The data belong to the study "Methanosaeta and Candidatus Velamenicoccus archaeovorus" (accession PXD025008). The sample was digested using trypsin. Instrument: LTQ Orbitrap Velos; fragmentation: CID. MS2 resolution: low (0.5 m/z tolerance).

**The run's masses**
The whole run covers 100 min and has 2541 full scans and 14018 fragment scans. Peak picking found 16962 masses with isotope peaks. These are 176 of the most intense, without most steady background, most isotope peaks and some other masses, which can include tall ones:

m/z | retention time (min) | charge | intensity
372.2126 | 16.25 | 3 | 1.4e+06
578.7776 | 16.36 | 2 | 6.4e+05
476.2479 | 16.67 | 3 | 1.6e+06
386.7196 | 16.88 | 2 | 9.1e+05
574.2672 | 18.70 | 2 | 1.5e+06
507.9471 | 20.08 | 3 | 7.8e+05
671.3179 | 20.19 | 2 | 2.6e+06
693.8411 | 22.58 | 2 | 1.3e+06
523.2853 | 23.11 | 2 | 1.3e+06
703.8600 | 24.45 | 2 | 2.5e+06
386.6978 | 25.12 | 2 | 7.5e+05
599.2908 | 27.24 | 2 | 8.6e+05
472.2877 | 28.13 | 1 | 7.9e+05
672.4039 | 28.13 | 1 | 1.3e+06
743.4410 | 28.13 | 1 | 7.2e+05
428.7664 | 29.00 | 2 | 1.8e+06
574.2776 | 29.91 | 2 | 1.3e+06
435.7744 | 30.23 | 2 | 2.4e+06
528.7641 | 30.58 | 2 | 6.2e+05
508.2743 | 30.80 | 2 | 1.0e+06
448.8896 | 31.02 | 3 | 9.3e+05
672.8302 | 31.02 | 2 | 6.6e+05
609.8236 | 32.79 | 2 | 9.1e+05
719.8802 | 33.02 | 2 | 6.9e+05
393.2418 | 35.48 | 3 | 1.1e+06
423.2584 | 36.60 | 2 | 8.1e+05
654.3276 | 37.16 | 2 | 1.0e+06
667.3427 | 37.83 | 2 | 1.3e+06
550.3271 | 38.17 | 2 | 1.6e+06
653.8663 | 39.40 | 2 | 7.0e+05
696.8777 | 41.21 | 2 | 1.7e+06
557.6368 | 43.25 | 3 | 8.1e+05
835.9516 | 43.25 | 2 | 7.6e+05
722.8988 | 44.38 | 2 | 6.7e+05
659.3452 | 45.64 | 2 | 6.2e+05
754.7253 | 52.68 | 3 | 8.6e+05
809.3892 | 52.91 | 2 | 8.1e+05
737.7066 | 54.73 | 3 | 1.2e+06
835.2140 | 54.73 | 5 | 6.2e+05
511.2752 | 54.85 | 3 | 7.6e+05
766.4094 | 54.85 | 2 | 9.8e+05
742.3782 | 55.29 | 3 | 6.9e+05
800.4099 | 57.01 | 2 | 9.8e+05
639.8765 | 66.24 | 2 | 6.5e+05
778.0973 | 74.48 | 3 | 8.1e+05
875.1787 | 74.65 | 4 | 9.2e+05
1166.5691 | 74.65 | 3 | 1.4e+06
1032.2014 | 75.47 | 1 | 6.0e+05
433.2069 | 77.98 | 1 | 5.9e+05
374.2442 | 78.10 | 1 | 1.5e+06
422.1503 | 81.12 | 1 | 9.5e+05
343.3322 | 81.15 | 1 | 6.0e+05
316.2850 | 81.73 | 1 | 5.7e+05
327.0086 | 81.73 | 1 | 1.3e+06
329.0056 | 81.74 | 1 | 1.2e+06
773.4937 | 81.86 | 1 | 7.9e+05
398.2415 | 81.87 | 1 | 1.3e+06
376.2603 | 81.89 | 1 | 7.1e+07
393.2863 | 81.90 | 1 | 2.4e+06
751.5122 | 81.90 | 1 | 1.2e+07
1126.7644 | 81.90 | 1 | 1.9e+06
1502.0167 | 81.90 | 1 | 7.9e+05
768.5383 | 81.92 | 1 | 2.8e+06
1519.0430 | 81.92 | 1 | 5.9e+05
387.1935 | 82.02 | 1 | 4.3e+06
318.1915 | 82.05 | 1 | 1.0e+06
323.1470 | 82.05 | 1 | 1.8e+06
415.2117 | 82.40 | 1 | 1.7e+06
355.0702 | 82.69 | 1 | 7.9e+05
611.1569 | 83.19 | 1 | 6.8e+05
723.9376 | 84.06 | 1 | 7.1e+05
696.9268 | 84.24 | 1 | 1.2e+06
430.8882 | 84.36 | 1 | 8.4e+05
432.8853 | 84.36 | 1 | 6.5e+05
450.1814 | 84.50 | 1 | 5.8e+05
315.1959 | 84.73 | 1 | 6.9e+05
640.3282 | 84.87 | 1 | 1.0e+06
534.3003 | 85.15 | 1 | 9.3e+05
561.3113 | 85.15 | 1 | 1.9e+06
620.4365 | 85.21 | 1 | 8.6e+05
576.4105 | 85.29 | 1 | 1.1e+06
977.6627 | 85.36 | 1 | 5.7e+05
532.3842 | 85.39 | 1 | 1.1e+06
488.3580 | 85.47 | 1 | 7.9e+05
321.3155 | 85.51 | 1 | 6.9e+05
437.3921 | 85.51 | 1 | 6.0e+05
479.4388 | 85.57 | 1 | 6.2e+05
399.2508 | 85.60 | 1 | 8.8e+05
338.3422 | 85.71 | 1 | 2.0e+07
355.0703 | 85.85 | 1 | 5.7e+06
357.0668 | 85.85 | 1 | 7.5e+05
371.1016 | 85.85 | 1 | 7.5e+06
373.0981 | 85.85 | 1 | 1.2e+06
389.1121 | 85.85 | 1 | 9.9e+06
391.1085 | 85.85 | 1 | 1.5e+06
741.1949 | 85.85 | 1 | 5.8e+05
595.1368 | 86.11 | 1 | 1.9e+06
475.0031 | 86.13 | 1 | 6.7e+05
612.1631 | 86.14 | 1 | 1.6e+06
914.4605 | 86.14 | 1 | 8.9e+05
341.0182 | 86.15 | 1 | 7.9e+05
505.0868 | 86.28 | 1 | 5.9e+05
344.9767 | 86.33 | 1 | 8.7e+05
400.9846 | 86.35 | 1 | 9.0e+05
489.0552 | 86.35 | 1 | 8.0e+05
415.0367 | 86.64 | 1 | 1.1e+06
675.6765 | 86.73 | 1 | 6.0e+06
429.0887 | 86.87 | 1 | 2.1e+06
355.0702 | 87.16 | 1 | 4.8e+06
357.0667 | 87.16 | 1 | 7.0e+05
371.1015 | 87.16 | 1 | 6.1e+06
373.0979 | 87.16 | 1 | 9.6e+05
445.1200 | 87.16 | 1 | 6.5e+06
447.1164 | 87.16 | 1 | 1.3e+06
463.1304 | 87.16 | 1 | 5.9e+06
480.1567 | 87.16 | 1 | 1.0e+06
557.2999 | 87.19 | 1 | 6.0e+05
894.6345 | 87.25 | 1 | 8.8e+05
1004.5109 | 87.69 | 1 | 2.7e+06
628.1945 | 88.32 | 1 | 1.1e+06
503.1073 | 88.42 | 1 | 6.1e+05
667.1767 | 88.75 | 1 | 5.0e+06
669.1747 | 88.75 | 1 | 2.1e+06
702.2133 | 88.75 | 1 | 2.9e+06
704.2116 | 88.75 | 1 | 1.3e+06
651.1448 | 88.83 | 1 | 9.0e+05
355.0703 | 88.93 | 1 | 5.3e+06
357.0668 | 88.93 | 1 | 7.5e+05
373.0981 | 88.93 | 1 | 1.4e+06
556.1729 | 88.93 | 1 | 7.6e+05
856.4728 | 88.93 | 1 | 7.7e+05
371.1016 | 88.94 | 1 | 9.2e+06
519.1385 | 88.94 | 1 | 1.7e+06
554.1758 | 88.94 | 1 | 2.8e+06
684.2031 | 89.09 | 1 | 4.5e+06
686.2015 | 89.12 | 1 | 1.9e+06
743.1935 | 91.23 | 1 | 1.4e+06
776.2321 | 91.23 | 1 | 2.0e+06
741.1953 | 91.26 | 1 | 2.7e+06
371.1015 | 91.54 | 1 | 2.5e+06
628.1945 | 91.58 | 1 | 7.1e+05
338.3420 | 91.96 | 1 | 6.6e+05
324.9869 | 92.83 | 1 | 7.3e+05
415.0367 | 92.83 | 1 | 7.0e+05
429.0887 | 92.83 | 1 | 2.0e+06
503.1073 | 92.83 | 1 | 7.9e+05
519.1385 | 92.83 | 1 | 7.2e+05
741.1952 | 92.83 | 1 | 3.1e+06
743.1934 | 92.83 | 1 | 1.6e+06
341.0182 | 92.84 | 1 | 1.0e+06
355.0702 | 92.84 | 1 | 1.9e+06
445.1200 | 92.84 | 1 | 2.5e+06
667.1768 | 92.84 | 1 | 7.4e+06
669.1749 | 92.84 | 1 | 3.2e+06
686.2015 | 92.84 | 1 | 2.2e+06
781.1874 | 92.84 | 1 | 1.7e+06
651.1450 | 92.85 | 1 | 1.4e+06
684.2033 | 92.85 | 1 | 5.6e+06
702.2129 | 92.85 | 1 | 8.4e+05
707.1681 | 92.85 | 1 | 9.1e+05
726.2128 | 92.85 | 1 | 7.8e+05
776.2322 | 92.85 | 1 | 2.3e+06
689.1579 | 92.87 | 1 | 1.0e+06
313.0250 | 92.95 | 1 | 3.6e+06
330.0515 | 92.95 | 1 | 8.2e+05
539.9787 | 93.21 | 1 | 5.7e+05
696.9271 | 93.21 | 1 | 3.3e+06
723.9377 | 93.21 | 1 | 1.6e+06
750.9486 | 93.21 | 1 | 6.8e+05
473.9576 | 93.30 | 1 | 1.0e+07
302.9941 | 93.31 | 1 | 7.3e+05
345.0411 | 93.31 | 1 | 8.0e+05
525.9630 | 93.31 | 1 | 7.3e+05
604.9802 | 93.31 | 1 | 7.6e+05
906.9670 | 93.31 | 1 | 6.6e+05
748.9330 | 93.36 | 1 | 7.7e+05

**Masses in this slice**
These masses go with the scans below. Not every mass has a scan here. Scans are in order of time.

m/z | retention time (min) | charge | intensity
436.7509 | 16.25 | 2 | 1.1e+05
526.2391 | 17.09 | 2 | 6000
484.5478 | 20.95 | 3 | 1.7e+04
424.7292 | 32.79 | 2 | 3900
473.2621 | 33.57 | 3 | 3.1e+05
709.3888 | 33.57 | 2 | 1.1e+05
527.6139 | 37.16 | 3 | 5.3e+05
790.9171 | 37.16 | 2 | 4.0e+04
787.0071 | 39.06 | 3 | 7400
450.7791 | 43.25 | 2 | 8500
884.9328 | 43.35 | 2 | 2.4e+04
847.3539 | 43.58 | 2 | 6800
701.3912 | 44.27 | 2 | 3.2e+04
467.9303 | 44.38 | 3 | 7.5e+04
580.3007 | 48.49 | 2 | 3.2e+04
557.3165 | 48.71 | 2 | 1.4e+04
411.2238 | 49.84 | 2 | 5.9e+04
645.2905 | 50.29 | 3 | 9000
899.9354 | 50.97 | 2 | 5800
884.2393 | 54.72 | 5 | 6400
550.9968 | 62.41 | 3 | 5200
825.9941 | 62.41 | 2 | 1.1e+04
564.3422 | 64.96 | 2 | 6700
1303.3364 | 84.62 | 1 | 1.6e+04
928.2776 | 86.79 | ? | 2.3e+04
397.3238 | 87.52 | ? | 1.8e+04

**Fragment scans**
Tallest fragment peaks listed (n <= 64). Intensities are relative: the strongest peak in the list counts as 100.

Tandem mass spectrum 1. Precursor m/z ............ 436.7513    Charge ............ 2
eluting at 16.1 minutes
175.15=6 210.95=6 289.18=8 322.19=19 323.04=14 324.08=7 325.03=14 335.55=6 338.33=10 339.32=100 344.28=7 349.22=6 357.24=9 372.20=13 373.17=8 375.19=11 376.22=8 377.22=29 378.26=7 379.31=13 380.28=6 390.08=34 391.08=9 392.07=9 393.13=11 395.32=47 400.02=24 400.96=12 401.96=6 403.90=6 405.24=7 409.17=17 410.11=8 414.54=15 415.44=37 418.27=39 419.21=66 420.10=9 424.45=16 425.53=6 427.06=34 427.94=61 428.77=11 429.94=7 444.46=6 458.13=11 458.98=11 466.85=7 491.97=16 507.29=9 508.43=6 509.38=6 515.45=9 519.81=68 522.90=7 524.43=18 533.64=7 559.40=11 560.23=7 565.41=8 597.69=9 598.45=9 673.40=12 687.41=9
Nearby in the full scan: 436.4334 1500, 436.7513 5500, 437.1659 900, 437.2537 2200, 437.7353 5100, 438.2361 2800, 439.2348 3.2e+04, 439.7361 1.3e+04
Candidate sequences: unassigned

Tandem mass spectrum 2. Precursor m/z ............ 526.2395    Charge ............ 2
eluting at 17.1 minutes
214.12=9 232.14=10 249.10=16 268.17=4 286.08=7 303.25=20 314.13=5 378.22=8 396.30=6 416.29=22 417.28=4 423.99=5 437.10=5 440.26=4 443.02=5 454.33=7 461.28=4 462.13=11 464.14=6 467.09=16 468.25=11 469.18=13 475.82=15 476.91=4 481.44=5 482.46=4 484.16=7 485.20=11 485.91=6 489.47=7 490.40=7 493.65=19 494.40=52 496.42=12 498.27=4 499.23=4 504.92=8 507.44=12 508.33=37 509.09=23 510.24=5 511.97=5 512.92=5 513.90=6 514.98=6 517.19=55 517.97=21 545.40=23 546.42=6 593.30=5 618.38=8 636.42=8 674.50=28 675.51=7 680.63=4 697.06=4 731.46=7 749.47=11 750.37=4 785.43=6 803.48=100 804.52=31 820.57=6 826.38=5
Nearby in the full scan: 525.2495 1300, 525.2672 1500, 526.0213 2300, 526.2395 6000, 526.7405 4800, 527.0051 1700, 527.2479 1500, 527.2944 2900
Candidate sequences: {"TM(+15.99)EEEIAGR": 0.99}
Peak labels: 803.48: y7, 517.19: prec-H2O++, 804.52: y7 13C, 674.50: y6, 545.40: y5, 416.29: y4, 303.25: y3, 249.10: b2, 475.82: y8++, 507.44: b4, 749.47: b6, 232.14: y2, 214.12: y2-H2O, 378.22: b3, 636.42: b5, 618.38: b5-H2O, 731.46: b6-H2O, 675.51: y6 13C, 546.42: y5 13C, 785.43: y7-H2O, 820.57: b7, 750.37: b6 13C, 417.28: y4 13C

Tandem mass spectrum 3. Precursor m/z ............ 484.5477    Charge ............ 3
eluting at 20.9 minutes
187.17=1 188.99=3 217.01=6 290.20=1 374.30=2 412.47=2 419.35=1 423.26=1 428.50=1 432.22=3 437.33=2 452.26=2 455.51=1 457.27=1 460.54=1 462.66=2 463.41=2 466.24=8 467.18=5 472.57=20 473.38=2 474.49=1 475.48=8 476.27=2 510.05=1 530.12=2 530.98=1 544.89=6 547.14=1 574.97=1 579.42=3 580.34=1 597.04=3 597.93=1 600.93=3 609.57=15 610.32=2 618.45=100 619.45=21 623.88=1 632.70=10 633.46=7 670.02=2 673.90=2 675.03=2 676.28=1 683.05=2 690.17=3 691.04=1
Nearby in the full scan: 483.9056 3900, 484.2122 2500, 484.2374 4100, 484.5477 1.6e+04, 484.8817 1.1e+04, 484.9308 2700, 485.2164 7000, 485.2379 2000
Candidate sequences: {"SEFNHGGGSFQER": 0.99}
Peak labels: 618.45: y11++, 609.57: y11-H2O++, 217.01: b2, 544.89: y10++, 188.99: a2, 432.22: y3, 579.42: y4, 437.33: b9++, 683.05: y12++, 580.34: y4 13C

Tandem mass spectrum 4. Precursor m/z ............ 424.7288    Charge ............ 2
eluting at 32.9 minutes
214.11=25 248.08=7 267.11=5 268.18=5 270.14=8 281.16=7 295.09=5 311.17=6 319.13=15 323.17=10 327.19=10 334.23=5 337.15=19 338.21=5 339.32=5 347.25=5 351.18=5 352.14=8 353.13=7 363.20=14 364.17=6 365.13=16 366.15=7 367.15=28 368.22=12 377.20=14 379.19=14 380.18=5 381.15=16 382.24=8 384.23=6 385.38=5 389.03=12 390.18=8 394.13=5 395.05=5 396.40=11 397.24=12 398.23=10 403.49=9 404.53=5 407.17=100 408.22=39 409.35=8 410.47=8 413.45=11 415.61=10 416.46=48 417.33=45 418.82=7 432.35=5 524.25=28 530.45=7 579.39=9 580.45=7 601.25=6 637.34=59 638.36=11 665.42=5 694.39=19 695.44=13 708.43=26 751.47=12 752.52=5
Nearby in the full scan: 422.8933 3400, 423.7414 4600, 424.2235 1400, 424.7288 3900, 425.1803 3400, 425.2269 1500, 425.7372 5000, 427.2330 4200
Candidate sequences: {"GPDFLATK": 0.99}
Peak labels: 694.39: y6, 319.13: y3, 396.40: y7++, 415.61: prec-H2O++, 579.39: y5, 270.14: b3, 530.45: b5, 248.08: y2, 601.25: b6, 432.35: y4

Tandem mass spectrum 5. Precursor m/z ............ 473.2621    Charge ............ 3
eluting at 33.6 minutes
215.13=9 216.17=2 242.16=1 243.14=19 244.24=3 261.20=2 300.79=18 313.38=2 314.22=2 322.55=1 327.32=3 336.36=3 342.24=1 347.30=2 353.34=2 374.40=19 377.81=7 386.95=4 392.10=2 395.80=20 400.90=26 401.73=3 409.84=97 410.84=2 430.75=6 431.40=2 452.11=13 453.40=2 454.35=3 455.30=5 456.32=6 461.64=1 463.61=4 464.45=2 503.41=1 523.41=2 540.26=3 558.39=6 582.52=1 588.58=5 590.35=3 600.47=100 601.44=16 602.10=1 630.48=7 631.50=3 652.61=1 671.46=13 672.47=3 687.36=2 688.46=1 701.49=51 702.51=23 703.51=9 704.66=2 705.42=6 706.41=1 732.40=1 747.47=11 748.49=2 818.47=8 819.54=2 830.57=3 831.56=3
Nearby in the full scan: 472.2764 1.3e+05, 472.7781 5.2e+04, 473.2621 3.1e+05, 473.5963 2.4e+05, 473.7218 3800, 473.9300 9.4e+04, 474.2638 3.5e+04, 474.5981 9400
Candidate sequences: {"NKDISLM(+15.99)PGVSIK": 0.99}
Peak labels: 600.47: y6, 409.84: b7++, 400.90: b7-H2O++, 374.40: y7++, 243.14: b2, 300.79: y6++, 601.44: y6 13C, 671.46: b6, 747.47: y7, 215.13: a2, 818.47: b7, 558.39: b5, 430.75: y8++, 588.58: y11++, 540.26: b5-H2O, 672.47: b6 13C, 336.36: b6++, 454.35: b4-NH3, 453.40: b4-H2O, 748.49: y7 13C, 819.54: b7 13C

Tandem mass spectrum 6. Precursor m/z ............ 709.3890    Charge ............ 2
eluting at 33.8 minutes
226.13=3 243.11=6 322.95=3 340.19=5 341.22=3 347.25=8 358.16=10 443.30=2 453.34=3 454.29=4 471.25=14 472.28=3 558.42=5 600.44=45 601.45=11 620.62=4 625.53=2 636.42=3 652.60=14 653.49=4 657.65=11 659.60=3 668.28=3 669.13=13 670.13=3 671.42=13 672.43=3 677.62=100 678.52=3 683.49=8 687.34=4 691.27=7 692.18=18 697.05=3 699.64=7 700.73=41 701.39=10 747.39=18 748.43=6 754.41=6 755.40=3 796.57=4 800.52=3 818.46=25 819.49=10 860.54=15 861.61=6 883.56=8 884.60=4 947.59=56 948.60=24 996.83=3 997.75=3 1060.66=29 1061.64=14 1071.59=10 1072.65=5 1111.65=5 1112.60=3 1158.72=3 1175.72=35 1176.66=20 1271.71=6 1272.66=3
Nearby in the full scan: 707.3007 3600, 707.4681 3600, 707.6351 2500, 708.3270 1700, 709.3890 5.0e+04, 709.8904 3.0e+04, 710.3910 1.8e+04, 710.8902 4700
The same neutral mass as scan 5, at another charge and at about the same time. Recurring here: that scan's b2, b5, b6, b7, y6 and y7.
Candidate sequences: {"NKDISLM(+15.99)PGVSIK": 0.99}
Peak labels: 947.59: y9, 600.44: y6, 700.73: prec-H2O++, 1175.72: y11, 1060.66: y10, 818.46: b7, 948.60: y9 13C, 1176.66: y11 13C, 747.39: y7, 860.54: y8, 471.25: b4, 652.60: y12++, 1061.64: y10 13C, 671.42: b6, 601.45: y6 13C, 1071.59: b10, 819.49: b7 13C, 358.16: b3, 347.25: y3, 243.11: b2, 748.43: y7 13C, 1271.71: b12, 861.61: y8 13C, 1072.65: b10 13C, 558.42: b5, 340.19: b3-H2O, 454.29: b4-NH3, 472.28: b4 13C, 453.34: b4-H2O, 1272.66: b12 13C, 672.43: b6 13C, 226.13: b2-NH3, 800.52: b7-H2O, 443.30: a4

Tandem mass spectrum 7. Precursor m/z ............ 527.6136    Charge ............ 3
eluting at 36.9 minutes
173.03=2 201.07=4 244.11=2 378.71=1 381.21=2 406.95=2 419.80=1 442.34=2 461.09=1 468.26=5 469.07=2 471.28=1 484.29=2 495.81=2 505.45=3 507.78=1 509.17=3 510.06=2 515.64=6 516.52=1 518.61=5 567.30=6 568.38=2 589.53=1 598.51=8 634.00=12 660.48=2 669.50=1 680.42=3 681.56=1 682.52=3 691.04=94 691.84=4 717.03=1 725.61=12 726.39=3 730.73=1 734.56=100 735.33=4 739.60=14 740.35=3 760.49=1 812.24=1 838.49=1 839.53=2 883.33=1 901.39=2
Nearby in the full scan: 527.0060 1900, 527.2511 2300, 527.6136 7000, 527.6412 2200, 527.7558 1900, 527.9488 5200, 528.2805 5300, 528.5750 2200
Candidate sequences: {"ISNAEVESALVSHPK": 0.99}
Peak labels: 734.56: y14++, 691.04: y13++, 725.61: y14-H2O++, 634.00: y12++, 598.51: y11++, 567.30: y5, 468.26: y4, 201.07: b2, 680.42: y6, 660.48: b13-H2O++, 901.39: b9, 484.29: y9++, 469.07: y4 13C, 568.38: y5 13C, 681.56: y6 13C, 838.49: y8

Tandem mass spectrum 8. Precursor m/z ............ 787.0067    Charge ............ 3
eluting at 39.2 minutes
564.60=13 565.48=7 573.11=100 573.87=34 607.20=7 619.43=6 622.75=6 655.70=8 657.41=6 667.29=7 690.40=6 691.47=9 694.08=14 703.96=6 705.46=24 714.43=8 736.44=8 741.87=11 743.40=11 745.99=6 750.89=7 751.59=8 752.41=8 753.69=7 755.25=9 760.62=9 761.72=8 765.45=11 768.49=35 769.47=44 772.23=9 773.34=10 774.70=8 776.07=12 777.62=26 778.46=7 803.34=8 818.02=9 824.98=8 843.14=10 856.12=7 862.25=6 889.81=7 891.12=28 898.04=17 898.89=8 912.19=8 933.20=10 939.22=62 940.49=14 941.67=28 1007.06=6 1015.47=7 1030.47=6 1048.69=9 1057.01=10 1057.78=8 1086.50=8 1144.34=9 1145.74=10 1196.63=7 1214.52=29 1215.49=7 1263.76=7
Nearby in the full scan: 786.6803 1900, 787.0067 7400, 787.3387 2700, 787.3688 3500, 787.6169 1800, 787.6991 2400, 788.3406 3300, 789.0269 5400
Candidate sequences: unidentified

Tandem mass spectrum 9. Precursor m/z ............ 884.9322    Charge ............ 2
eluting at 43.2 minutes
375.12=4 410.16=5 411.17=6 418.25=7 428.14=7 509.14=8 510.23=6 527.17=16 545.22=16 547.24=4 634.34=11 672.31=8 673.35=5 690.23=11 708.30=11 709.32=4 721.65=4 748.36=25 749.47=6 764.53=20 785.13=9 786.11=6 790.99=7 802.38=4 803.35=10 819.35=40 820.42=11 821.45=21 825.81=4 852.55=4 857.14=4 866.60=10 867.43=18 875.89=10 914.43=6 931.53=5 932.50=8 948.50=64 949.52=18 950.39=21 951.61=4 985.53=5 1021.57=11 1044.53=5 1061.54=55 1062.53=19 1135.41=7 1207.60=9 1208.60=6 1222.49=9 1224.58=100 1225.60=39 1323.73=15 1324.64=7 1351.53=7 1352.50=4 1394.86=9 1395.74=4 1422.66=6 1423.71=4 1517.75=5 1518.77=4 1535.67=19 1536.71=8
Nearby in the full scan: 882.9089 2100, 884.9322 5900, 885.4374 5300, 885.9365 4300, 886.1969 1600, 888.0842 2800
Candidate sequences: {"STGEAVYLEANSEALSK": 0.99}
Peak labels: 1224.58: y11, 948.50: y9, 1061.54: y10, 819.35: y8, 1225.60: y11 13C, 748.36: y7, 821.45: b8, 950.39: b9, 1062.53: y10 13C, 1535.67: b15, 949.52: y9 13C, 545.22: b6, 527.17: b6-H2O, 1323.73: y12, 1021.57: b10, 820.42: y8 13C, 634.34: y6, 690.23: b7-H2O, 708.30: b7, 803.35: b8-H2O, 875.89: prec-H2O++, 1222.49: b12, 1394.86: y13, 1207.60: y11-NH3, 932.50: b9-H2O, 1536.71: b15 13C, 790.99: y15++, 1351.53: b13, 428.14: b5-H2O, 1135.41: b11, 418.25: y4, 1324.64: y12 13C, 1208.60: y11-NH3 13C, 749.47: y7 13C, 1422.66: b14, 1517.75: b15-H2O, 410.16: y8++, 1044.53: y10-NH3, 1395.74: y13 13C, 547.24: y5, 1423.71: b14 13C, 802.38: y8-NH3, 1352.50: b13 13C, 709.32: b7 13C, 375.12: b4

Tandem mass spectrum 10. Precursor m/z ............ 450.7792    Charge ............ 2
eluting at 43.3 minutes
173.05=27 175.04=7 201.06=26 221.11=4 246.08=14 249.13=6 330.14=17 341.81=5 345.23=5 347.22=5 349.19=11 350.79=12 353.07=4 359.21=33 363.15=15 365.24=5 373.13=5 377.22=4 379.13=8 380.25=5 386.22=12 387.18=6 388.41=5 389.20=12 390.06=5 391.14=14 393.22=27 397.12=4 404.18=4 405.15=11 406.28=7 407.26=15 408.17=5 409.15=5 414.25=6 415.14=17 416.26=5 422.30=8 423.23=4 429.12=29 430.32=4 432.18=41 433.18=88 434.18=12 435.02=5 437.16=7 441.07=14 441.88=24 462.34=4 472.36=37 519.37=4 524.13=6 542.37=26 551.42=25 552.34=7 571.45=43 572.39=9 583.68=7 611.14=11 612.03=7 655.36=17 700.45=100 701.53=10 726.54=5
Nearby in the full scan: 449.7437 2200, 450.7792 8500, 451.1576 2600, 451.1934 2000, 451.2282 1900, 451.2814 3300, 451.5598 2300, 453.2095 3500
Candidate sequences: {"SLEVLIAR": 0.99}
Peak labels: 700.45: y6, 571.45: y5, 472.36: y4, 359.21: y3, 429.12: b4, 173.05: a2, 542.37: b5, 201.06: b2, 441.88: prec-H2O++, 655.36: b6, 330.14: b3, 407.26: y7++, 246.08: y2, 350.79: y6++, 701.53: y6 13C, 572.39: y5 13C, 175.04: y1, 726.54: b7

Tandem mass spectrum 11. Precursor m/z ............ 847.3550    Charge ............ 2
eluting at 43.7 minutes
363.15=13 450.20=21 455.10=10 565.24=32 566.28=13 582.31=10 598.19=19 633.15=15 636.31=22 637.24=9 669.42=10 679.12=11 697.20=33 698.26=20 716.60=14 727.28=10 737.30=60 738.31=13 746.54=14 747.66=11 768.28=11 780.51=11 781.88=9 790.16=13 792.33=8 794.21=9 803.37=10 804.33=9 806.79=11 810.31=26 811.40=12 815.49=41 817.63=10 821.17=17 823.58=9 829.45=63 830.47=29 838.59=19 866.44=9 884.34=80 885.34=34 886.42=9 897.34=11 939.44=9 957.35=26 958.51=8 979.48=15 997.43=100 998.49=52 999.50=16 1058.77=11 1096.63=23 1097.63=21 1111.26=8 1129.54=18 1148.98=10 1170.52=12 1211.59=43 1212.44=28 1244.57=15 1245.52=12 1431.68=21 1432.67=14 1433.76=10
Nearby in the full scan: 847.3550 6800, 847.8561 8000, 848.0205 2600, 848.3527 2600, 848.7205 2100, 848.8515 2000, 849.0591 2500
Candidate sequences: {"DM(+15.99)GYDVLM(+15.99)TADSTSR": 0.99}
Peak labels: 997.43: y9, 884.34: y8, 737.30: y7, 998.49: y9 13C, 1211.59: y11, 885.34: y8 13C, 697.20: b6, 565.24: y5, 1212.44: y11 13C, 810.31: b7, 957.35: b8, 1096.63: y10, 636.31: y6, 450.20: y4, 1431.68: y13, 698.26: b6 13C, 598.19: b5, 838.59: prec-H2O++, 1129.54: b10, 1244.57: b11, 979.48: y9-H2O, 1432.67: y13 13C, 716.60: y13++, 566.28: y5 13C, 363.15: y3, 738.31: y7 13C, 1245.52: b11 13C, 811.40: b7 13C, 455.10: a4, 637.24: y6 13C, 939.44: b8-H2O, 792.33: b7-H2O, 958.51: b8 13C

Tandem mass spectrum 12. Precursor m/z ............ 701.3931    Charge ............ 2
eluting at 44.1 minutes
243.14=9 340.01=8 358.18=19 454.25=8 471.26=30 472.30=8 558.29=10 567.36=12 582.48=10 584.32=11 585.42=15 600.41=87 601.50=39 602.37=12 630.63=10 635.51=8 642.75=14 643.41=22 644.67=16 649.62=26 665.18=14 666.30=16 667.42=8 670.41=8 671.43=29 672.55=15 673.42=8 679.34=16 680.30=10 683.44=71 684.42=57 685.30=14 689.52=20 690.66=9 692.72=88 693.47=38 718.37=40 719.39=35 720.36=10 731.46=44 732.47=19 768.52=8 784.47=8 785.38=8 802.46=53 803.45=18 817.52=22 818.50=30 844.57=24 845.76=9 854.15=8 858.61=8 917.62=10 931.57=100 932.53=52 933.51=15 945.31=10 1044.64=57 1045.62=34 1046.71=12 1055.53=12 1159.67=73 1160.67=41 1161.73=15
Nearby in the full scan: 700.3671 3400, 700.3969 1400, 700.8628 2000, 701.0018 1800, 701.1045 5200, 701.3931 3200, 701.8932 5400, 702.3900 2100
Against scan 6, the neutral mass is about 15.99 Da lighter. The peaks in common include that scan's b2, b3, b4, b5, b6 and y6. Moved by the same mass: that scan's b7 to 802.46, b10 to 1055.53, y7 to 731.46, y8 to 844.57, y9 to 931.57.
Candidate sequences: {"NKDISLMPGVSIK": 0.99}
Peak labels: 931.57: y9, 692.72: prec-H2O++, 600.41: y6, 1159.67: y11, 1044.64: y10, 802.46: b7, 932.53: y9 13C, 731.46: y7, 1160.67: y11 13C, 601.50: y6 13C, 1045.62: y10 13C, 471.26: b4, 671.43: b6, 844.57: y8, 643.41: a6, 732.47: y7 13C, 358.18: b3, 803.45: b7 13C, 644.67: y12++, 672.55: b6 13C, 1055.53: b10, 558.29: b5, 845.76: y8 13C, 243.14: b2, 784.47: b7-H2O, 472.30: b4 13C, 454.25: b4-NH3, 340.01: b3-H2O

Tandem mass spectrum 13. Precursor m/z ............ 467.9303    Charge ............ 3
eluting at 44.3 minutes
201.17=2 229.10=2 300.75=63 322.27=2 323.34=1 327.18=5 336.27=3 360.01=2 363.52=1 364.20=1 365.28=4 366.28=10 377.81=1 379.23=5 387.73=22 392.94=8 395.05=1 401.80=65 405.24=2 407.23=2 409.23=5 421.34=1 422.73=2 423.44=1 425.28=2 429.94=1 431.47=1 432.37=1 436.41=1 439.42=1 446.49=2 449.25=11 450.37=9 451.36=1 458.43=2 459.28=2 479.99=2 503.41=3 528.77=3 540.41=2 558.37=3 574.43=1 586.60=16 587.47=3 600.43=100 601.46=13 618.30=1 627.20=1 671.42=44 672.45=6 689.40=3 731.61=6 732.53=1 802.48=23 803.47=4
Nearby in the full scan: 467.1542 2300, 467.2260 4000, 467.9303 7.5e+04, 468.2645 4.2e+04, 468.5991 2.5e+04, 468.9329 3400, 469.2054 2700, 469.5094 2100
The same neutral mass as scan 12, in a different charge state and at about the same time. The peaks in common include that scan's b5, b6, b7, y6 and y7.
Candidate sequences: {"NKDISLMPGVSIK": 0.99}
Peak labels: 600.43: y6, 401.80: b7++, 300.75: y6++, 671.42: b6, 802.48: b7, 601.46: y6 13C, 366.28: y7++, 672.45: b6 13C, 731.61: y7, 803.47: b7 13C, 503.41: y5, 558.37: b5, 336.27: b6++, 446.49: y4, 540.41: b5-H2O, 422.73: y8++, 732.53: y7 13C

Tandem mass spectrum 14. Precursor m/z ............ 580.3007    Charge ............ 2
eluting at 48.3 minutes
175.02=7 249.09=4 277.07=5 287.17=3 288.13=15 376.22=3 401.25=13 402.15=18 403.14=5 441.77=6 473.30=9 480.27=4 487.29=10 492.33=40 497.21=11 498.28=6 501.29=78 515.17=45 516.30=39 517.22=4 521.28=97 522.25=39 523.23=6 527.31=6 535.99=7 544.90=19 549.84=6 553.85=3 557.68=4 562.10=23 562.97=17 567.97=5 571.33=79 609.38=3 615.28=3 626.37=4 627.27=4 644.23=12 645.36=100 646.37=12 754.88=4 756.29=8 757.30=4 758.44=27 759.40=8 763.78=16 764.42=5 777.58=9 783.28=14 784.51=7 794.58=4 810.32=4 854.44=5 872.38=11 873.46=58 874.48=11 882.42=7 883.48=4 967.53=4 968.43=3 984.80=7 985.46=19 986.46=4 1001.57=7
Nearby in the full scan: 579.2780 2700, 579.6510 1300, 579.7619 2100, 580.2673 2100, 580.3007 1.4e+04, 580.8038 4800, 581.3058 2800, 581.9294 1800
Candidate sequences: {"ASQDIEDLIR": 0.99}
Peak labels: 645.36: y5, 571.33: prec-H2O++, 501.29: y8++, 873.46: y7, 515.17: b5, 516.30: y4, 758.44: y6, 985.46: b9, 544.90: y9++, 402.15: b4, 288.13: y2, 401.25: y3, 646.37: y5 13C, 644.23: b6, 872.38: b8, 874.48: y7 13C, 497.21: b5-H2O, 759.40: y6 13C, 1001.57: y8, 175.02: y1, 854.44: b8-H2O, 403.14: b4 13C, 986.46: b9 13C, 967.53: b9-H2O, 517.22: y4 13C, 626.37: b6-H2O, 287.17: b3

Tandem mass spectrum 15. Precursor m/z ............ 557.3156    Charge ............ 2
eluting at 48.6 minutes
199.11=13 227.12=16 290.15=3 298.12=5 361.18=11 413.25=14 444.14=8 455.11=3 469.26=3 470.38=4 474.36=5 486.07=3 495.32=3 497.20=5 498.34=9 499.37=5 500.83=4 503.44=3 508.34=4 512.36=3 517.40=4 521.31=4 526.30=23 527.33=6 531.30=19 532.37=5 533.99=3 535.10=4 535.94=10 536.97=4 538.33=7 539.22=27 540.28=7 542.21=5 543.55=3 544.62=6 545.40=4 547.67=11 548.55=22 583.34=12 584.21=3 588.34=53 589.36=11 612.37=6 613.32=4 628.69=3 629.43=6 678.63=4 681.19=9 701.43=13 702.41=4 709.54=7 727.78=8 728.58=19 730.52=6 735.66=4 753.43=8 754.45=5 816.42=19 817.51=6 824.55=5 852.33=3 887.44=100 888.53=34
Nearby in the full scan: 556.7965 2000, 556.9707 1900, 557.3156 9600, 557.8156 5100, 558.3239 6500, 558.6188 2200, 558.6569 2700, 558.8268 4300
Candidate sequences: {"IIADLGGLADR": 0.99}
Peak labels: 887.44: y9, 588.34: y6, 888.53: y9 13C, 526.30: b5, 548.55: prec-H2O++, 531.30: y5, 816.42: y8, 227.12: b2, 413.25: b4, 199.11: a2, 701.43: y7, 583.34: b6, 589.36: y6 13C, 361.18: y3, 498.34: a5, 753.43: b8, 817.51: y8 13C, 612.37: a7, 527.33: b5 13C, 532.37: y5 13C, 824.55: b9, 298.12: b3, 474.36: y4, 754.45: b8 13C, 508.34: b5-H2O, 702.41: y7 13C, 290.15: y2, 584.21: b6 13C

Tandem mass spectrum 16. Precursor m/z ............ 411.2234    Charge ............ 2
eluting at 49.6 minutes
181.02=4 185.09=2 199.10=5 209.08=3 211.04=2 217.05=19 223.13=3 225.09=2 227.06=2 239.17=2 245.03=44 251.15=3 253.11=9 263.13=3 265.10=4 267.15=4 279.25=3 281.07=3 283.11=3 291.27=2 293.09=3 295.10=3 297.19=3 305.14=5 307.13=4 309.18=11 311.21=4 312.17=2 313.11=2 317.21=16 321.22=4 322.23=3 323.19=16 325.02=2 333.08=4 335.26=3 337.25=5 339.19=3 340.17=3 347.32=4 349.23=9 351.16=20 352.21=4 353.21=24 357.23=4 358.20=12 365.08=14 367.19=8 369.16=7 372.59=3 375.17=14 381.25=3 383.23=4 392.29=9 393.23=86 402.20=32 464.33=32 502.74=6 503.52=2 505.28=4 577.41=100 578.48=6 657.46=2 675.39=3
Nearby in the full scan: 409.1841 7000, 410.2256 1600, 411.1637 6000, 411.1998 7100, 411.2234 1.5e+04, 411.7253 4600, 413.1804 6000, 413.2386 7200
Candidate sequences: {"DELFGLK": 0.99}
Peak labels: 577.41: y5, 245.03: b2, 464.33: y4, 402.20: prec-H2O++, 217.05: a2, 317.21: y3, 358.20: b3, 578.48: y5 13C, 505.28: b4, 675.39: b6, 227.06: b2-H2O

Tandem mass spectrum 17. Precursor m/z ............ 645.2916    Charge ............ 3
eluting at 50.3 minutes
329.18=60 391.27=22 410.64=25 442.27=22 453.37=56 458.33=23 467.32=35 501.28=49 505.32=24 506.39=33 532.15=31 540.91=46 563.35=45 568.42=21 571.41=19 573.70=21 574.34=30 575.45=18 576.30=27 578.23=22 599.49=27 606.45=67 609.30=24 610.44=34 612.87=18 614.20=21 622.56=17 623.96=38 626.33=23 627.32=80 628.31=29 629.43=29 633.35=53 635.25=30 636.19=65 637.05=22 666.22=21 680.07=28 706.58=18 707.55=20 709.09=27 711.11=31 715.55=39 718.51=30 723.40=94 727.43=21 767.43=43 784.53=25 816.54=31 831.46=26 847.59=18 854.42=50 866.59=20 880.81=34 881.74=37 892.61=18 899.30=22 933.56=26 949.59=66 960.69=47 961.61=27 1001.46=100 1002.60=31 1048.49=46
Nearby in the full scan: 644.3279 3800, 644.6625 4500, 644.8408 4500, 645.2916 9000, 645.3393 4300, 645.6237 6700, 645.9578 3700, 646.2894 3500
Candidate sequences: {"KM(+15.99)DAFNPIFM(+15.99)MADSGAR": 0.85, "KM(+15.99)DAFNPIFMM(+15.99)ADSGAR": 0.10}
Peak labels under the best match: 1001.46: y9, 723.40: b6, 606.45: y11++, 854.42: y8, 501.28: y9++, 540.91: b9++, 715.55: b12++, 467.32: b8++, 880.81: b16++, 816.54: b14++, 1002.60: y9 13C, 680.07: b11++, 576.30: y6, 933.56: b8, 410.64: b7++, 505.32: y5, 609.30: b5, 458.33: b8-H2O++, 391.27: b3, 614.20: b10++, 707.55: y7

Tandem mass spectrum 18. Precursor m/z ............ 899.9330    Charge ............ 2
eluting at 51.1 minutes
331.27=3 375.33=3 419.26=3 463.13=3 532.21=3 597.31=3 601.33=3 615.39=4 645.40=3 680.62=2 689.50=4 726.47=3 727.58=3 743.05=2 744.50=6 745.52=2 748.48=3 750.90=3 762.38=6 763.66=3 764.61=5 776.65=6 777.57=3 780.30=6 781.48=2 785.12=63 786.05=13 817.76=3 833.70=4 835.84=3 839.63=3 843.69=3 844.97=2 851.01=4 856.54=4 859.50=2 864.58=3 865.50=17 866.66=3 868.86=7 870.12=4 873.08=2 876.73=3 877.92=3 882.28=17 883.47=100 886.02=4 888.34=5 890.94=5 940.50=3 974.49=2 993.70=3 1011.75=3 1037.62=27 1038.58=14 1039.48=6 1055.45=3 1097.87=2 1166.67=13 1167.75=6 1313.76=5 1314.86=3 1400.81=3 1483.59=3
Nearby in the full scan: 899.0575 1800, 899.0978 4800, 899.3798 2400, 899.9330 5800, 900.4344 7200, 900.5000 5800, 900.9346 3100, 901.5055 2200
Candidate sequences: {"ETPASFEPM(+15.99)VDYVVAK": 0.85}
Peak labels: 785.12: y14++, 1037.62: y9, 1038.58: y9 13C, 1166.67: y10, 762.38: b7, 1167.75: y10 13C, 744.50: b7-H2O, 1313.76: y11, 615.39: b6-H2O, 940.50: y8, 1400.81: y12, 1314.86: y11 13C, 859.50: b8, 745.52: b7-H2O 13C

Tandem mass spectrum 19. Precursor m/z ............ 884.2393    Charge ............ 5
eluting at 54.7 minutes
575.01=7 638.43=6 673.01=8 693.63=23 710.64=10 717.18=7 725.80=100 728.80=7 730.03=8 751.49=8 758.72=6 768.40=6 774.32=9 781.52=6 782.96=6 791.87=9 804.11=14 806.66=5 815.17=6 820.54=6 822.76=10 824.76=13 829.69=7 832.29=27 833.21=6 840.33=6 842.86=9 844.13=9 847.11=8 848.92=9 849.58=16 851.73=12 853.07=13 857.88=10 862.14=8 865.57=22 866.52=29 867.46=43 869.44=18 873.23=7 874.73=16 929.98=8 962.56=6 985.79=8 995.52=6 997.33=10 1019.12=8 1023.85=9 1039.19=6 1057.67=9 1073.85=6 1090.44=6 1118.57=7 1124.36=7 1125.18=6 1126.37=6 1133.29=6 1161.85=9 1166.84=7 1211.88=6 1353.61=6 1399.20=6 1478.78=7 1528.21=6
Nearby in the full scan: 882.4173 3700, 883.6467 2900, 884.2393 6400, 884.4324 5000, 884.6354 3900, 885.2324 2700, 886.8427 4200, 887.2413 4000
Candidate sequences: unidentified

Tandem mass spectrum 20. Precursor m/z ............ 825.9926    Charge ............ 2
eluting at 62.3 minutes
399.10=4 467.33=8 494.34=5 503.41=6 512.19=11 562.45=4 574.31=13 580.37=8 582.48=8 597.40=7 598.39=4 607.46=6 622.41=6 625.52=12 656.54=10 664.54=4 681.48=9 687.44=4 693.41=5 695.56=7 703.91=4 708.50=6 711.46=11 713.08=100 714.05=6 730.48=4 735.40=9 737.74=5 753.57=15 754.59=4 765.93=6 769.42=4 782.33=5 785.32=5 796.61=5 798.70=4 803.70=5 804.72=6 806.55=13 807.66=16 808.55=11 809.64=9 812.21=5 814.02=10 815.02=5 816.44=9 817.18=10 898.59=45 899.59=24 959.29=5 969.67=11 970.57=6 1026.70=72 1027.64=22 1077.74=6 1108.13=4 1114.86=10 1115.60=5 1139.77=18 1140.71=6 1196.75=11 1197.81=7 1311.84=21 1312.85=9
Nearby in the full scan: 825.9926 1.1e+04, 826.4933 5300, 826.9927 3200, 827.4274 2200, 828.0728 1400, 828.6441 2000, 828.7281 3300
Candidate sequences: {"ILLN(+0.98)GLGAAPGVASGIVK": 0.95}
Peak labels: 713.08: y16++, 1026.70: y12, 898.59: y10, 899.59: y10 13C, 1027.64: y12 13C, 1311.84: y15, 1139.77: y13, 753.57: b8, 574.31: y6, 806.55: b9-H2O, 625.52: b6, 1196.75: y14, 969.67: y11, 817.18: prec-H2O++, 656.54: y15++ or y7-NH3, 735.40: b8-H2O, 1312.85: y15 13C, 1197.81: y14 13C, 597.40: a6, 1077.74: b12, 970.57: y11 13C, 503.41: y5, 607.46: b6-H2O, 1140.71: y13 13C, 796.61: a9, 494.34: b5-H2O, 664.54: b7-H2O, 730.48: y8, 754.59: b8 13C

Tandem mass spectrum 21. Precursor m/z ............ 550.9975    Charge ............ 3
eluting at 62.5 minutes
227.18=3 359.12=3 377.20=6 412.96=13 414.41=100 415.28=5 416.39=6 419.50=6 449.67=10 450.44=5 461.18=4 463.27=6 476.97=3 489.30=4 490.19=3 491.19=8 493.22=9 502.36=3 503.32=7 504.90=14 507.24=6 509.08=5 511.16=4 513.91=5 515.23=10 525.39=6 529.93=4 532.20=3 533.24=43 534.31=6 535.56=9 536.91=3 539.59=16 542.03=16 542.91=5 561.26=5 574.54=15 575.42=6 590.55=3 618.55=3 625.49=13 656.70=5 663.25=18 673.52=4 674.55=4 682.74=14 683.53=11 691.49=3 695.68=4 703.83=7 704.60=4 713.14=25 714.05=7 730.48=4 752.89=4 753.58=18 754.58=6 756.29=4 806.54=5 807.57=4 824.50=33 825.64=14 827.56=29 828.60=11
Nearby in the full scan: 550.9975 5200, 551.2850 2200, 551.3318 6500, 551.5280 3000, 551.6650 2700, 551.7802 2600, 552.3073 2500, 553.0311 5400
Same neutral mass as scan 20, at another charge and at about the same time. The peaks in common include that scan's b6, b8, y5, y6, y8 and y16++.
Candidate sequences: {"ILLN(+0.98)GLGAAPGVASGIVK": 0.90}
Peak labels: 414.41: y9++, 824.50: b9, 827.56: y9, 713.14: y16++, 753.58: b8, 539.59: b12++, 574.54: y6, 682.74: b7, 504.90: y12-H2O++, 825.64: b9 13C, 625.49: b6, 412.96: b9++, 828.60: y9 13C, 449.67: y10++, 503.32: y5, 575.42: y6 13C, 416.39: y4, 754.58: b8 13C, 513.91: y12++, 730.48: y8, 673.52: y7, 227.18: b2

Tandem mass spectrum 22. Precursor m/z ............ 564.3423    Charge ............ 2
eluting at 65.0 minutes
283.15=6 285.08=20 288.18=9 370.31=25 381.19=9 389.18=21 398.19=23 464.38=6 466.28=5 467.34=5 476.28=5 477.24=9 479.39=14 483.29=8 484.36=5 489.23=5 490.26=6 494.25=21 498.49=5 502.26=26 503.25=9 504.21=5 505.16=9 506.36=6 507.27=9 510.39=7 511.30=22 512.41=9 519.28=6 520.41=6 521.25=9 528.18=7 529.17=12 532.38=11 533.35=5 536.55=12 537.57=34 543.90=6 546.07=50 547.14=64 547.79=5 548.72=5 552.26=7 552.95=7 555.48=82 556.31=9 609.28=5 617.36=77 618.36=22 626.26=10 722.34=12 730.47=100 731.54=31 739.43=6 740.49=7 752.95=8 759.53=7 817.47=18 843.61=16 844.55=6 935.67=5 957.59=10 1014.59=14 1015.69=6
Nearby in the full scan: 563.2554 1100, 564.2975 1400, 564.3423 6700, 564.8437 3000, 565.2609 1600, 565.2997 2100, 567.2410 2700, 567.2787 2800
Candidate sequences: {"IGNLLDLTLR": 0.99}
Peak labels: 730.47: y6, 555.48: prec-H2O++, 617.36: y5, 731.54: y6 13C, 502.26: y4, 370.31: a4, 398.19: b4, 618.36: y5 13C, 511.30: b5, 389.18: y3, 494.25: b5-NH3, 285.08: b3, 843.61: y7, 479.39: y8++, 1014.59: y9, 722.34: b7-NH3, 626.26: b6, 957.59: y8, 381.19: b4-NH3, 512.41: b5 13C, 503.25: y4 13C, 288.18: y2, 483.29: a5, 844.55: y7 13C, 739.43: b7, 1015.69: y9 13C, 609.28: b6-NH3, 935.67: b9-H2O

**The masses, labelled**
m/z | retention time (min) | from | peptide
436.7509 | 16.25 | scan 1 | unknown
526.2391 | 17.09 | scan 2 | TM(+15.99)EEEIAGR
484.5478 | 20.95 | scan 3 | SEFNHGGGSFQER
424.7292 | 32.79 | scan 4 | GPDFLATK
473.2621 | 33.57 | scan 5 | NKDISLM(+15.99)PGVSIK
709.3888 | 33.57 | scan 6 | NKDISLM(+15.99)PGVSIK
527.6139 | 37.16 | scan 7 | ISNAEVESALVSHPK
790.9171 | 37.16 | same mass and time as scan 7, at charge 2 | ISNAEVESALVSHPK
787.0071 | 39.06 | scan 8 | unknown
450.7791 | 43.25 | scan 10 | SLEVLIAR
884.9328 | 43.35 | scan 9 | STGEAVYLEANSEALSK
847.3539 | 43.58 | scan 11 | DM(+15.99)GYDVLM(+15.99)TADSTSR
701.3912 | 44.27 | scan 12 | NKDISLMPGVSIK
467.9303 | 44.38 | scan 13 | NKDISLMPGVSIK
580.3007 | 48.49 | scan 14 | ASQDIEDLIR
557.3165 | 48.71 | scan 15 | IIADLGGLADR
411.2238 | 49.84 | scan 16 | DELFGLK
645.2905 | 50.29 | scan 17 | KM(+15.99)DAFNPIFM(+15.99)MADSGAR (site uncertain)
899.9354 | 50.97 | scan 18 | ETPASFEPM(+15.99)VDYVVAK
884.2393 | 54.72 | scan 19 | unknown
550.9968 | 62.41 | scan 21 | ILLN(+0.98)GLGAAPGVASGIVK
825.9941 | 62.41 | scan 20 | ILLN(+0.98)GLGAAPGVASGIVK
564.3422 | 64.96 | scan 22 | IGNLLDLTLR
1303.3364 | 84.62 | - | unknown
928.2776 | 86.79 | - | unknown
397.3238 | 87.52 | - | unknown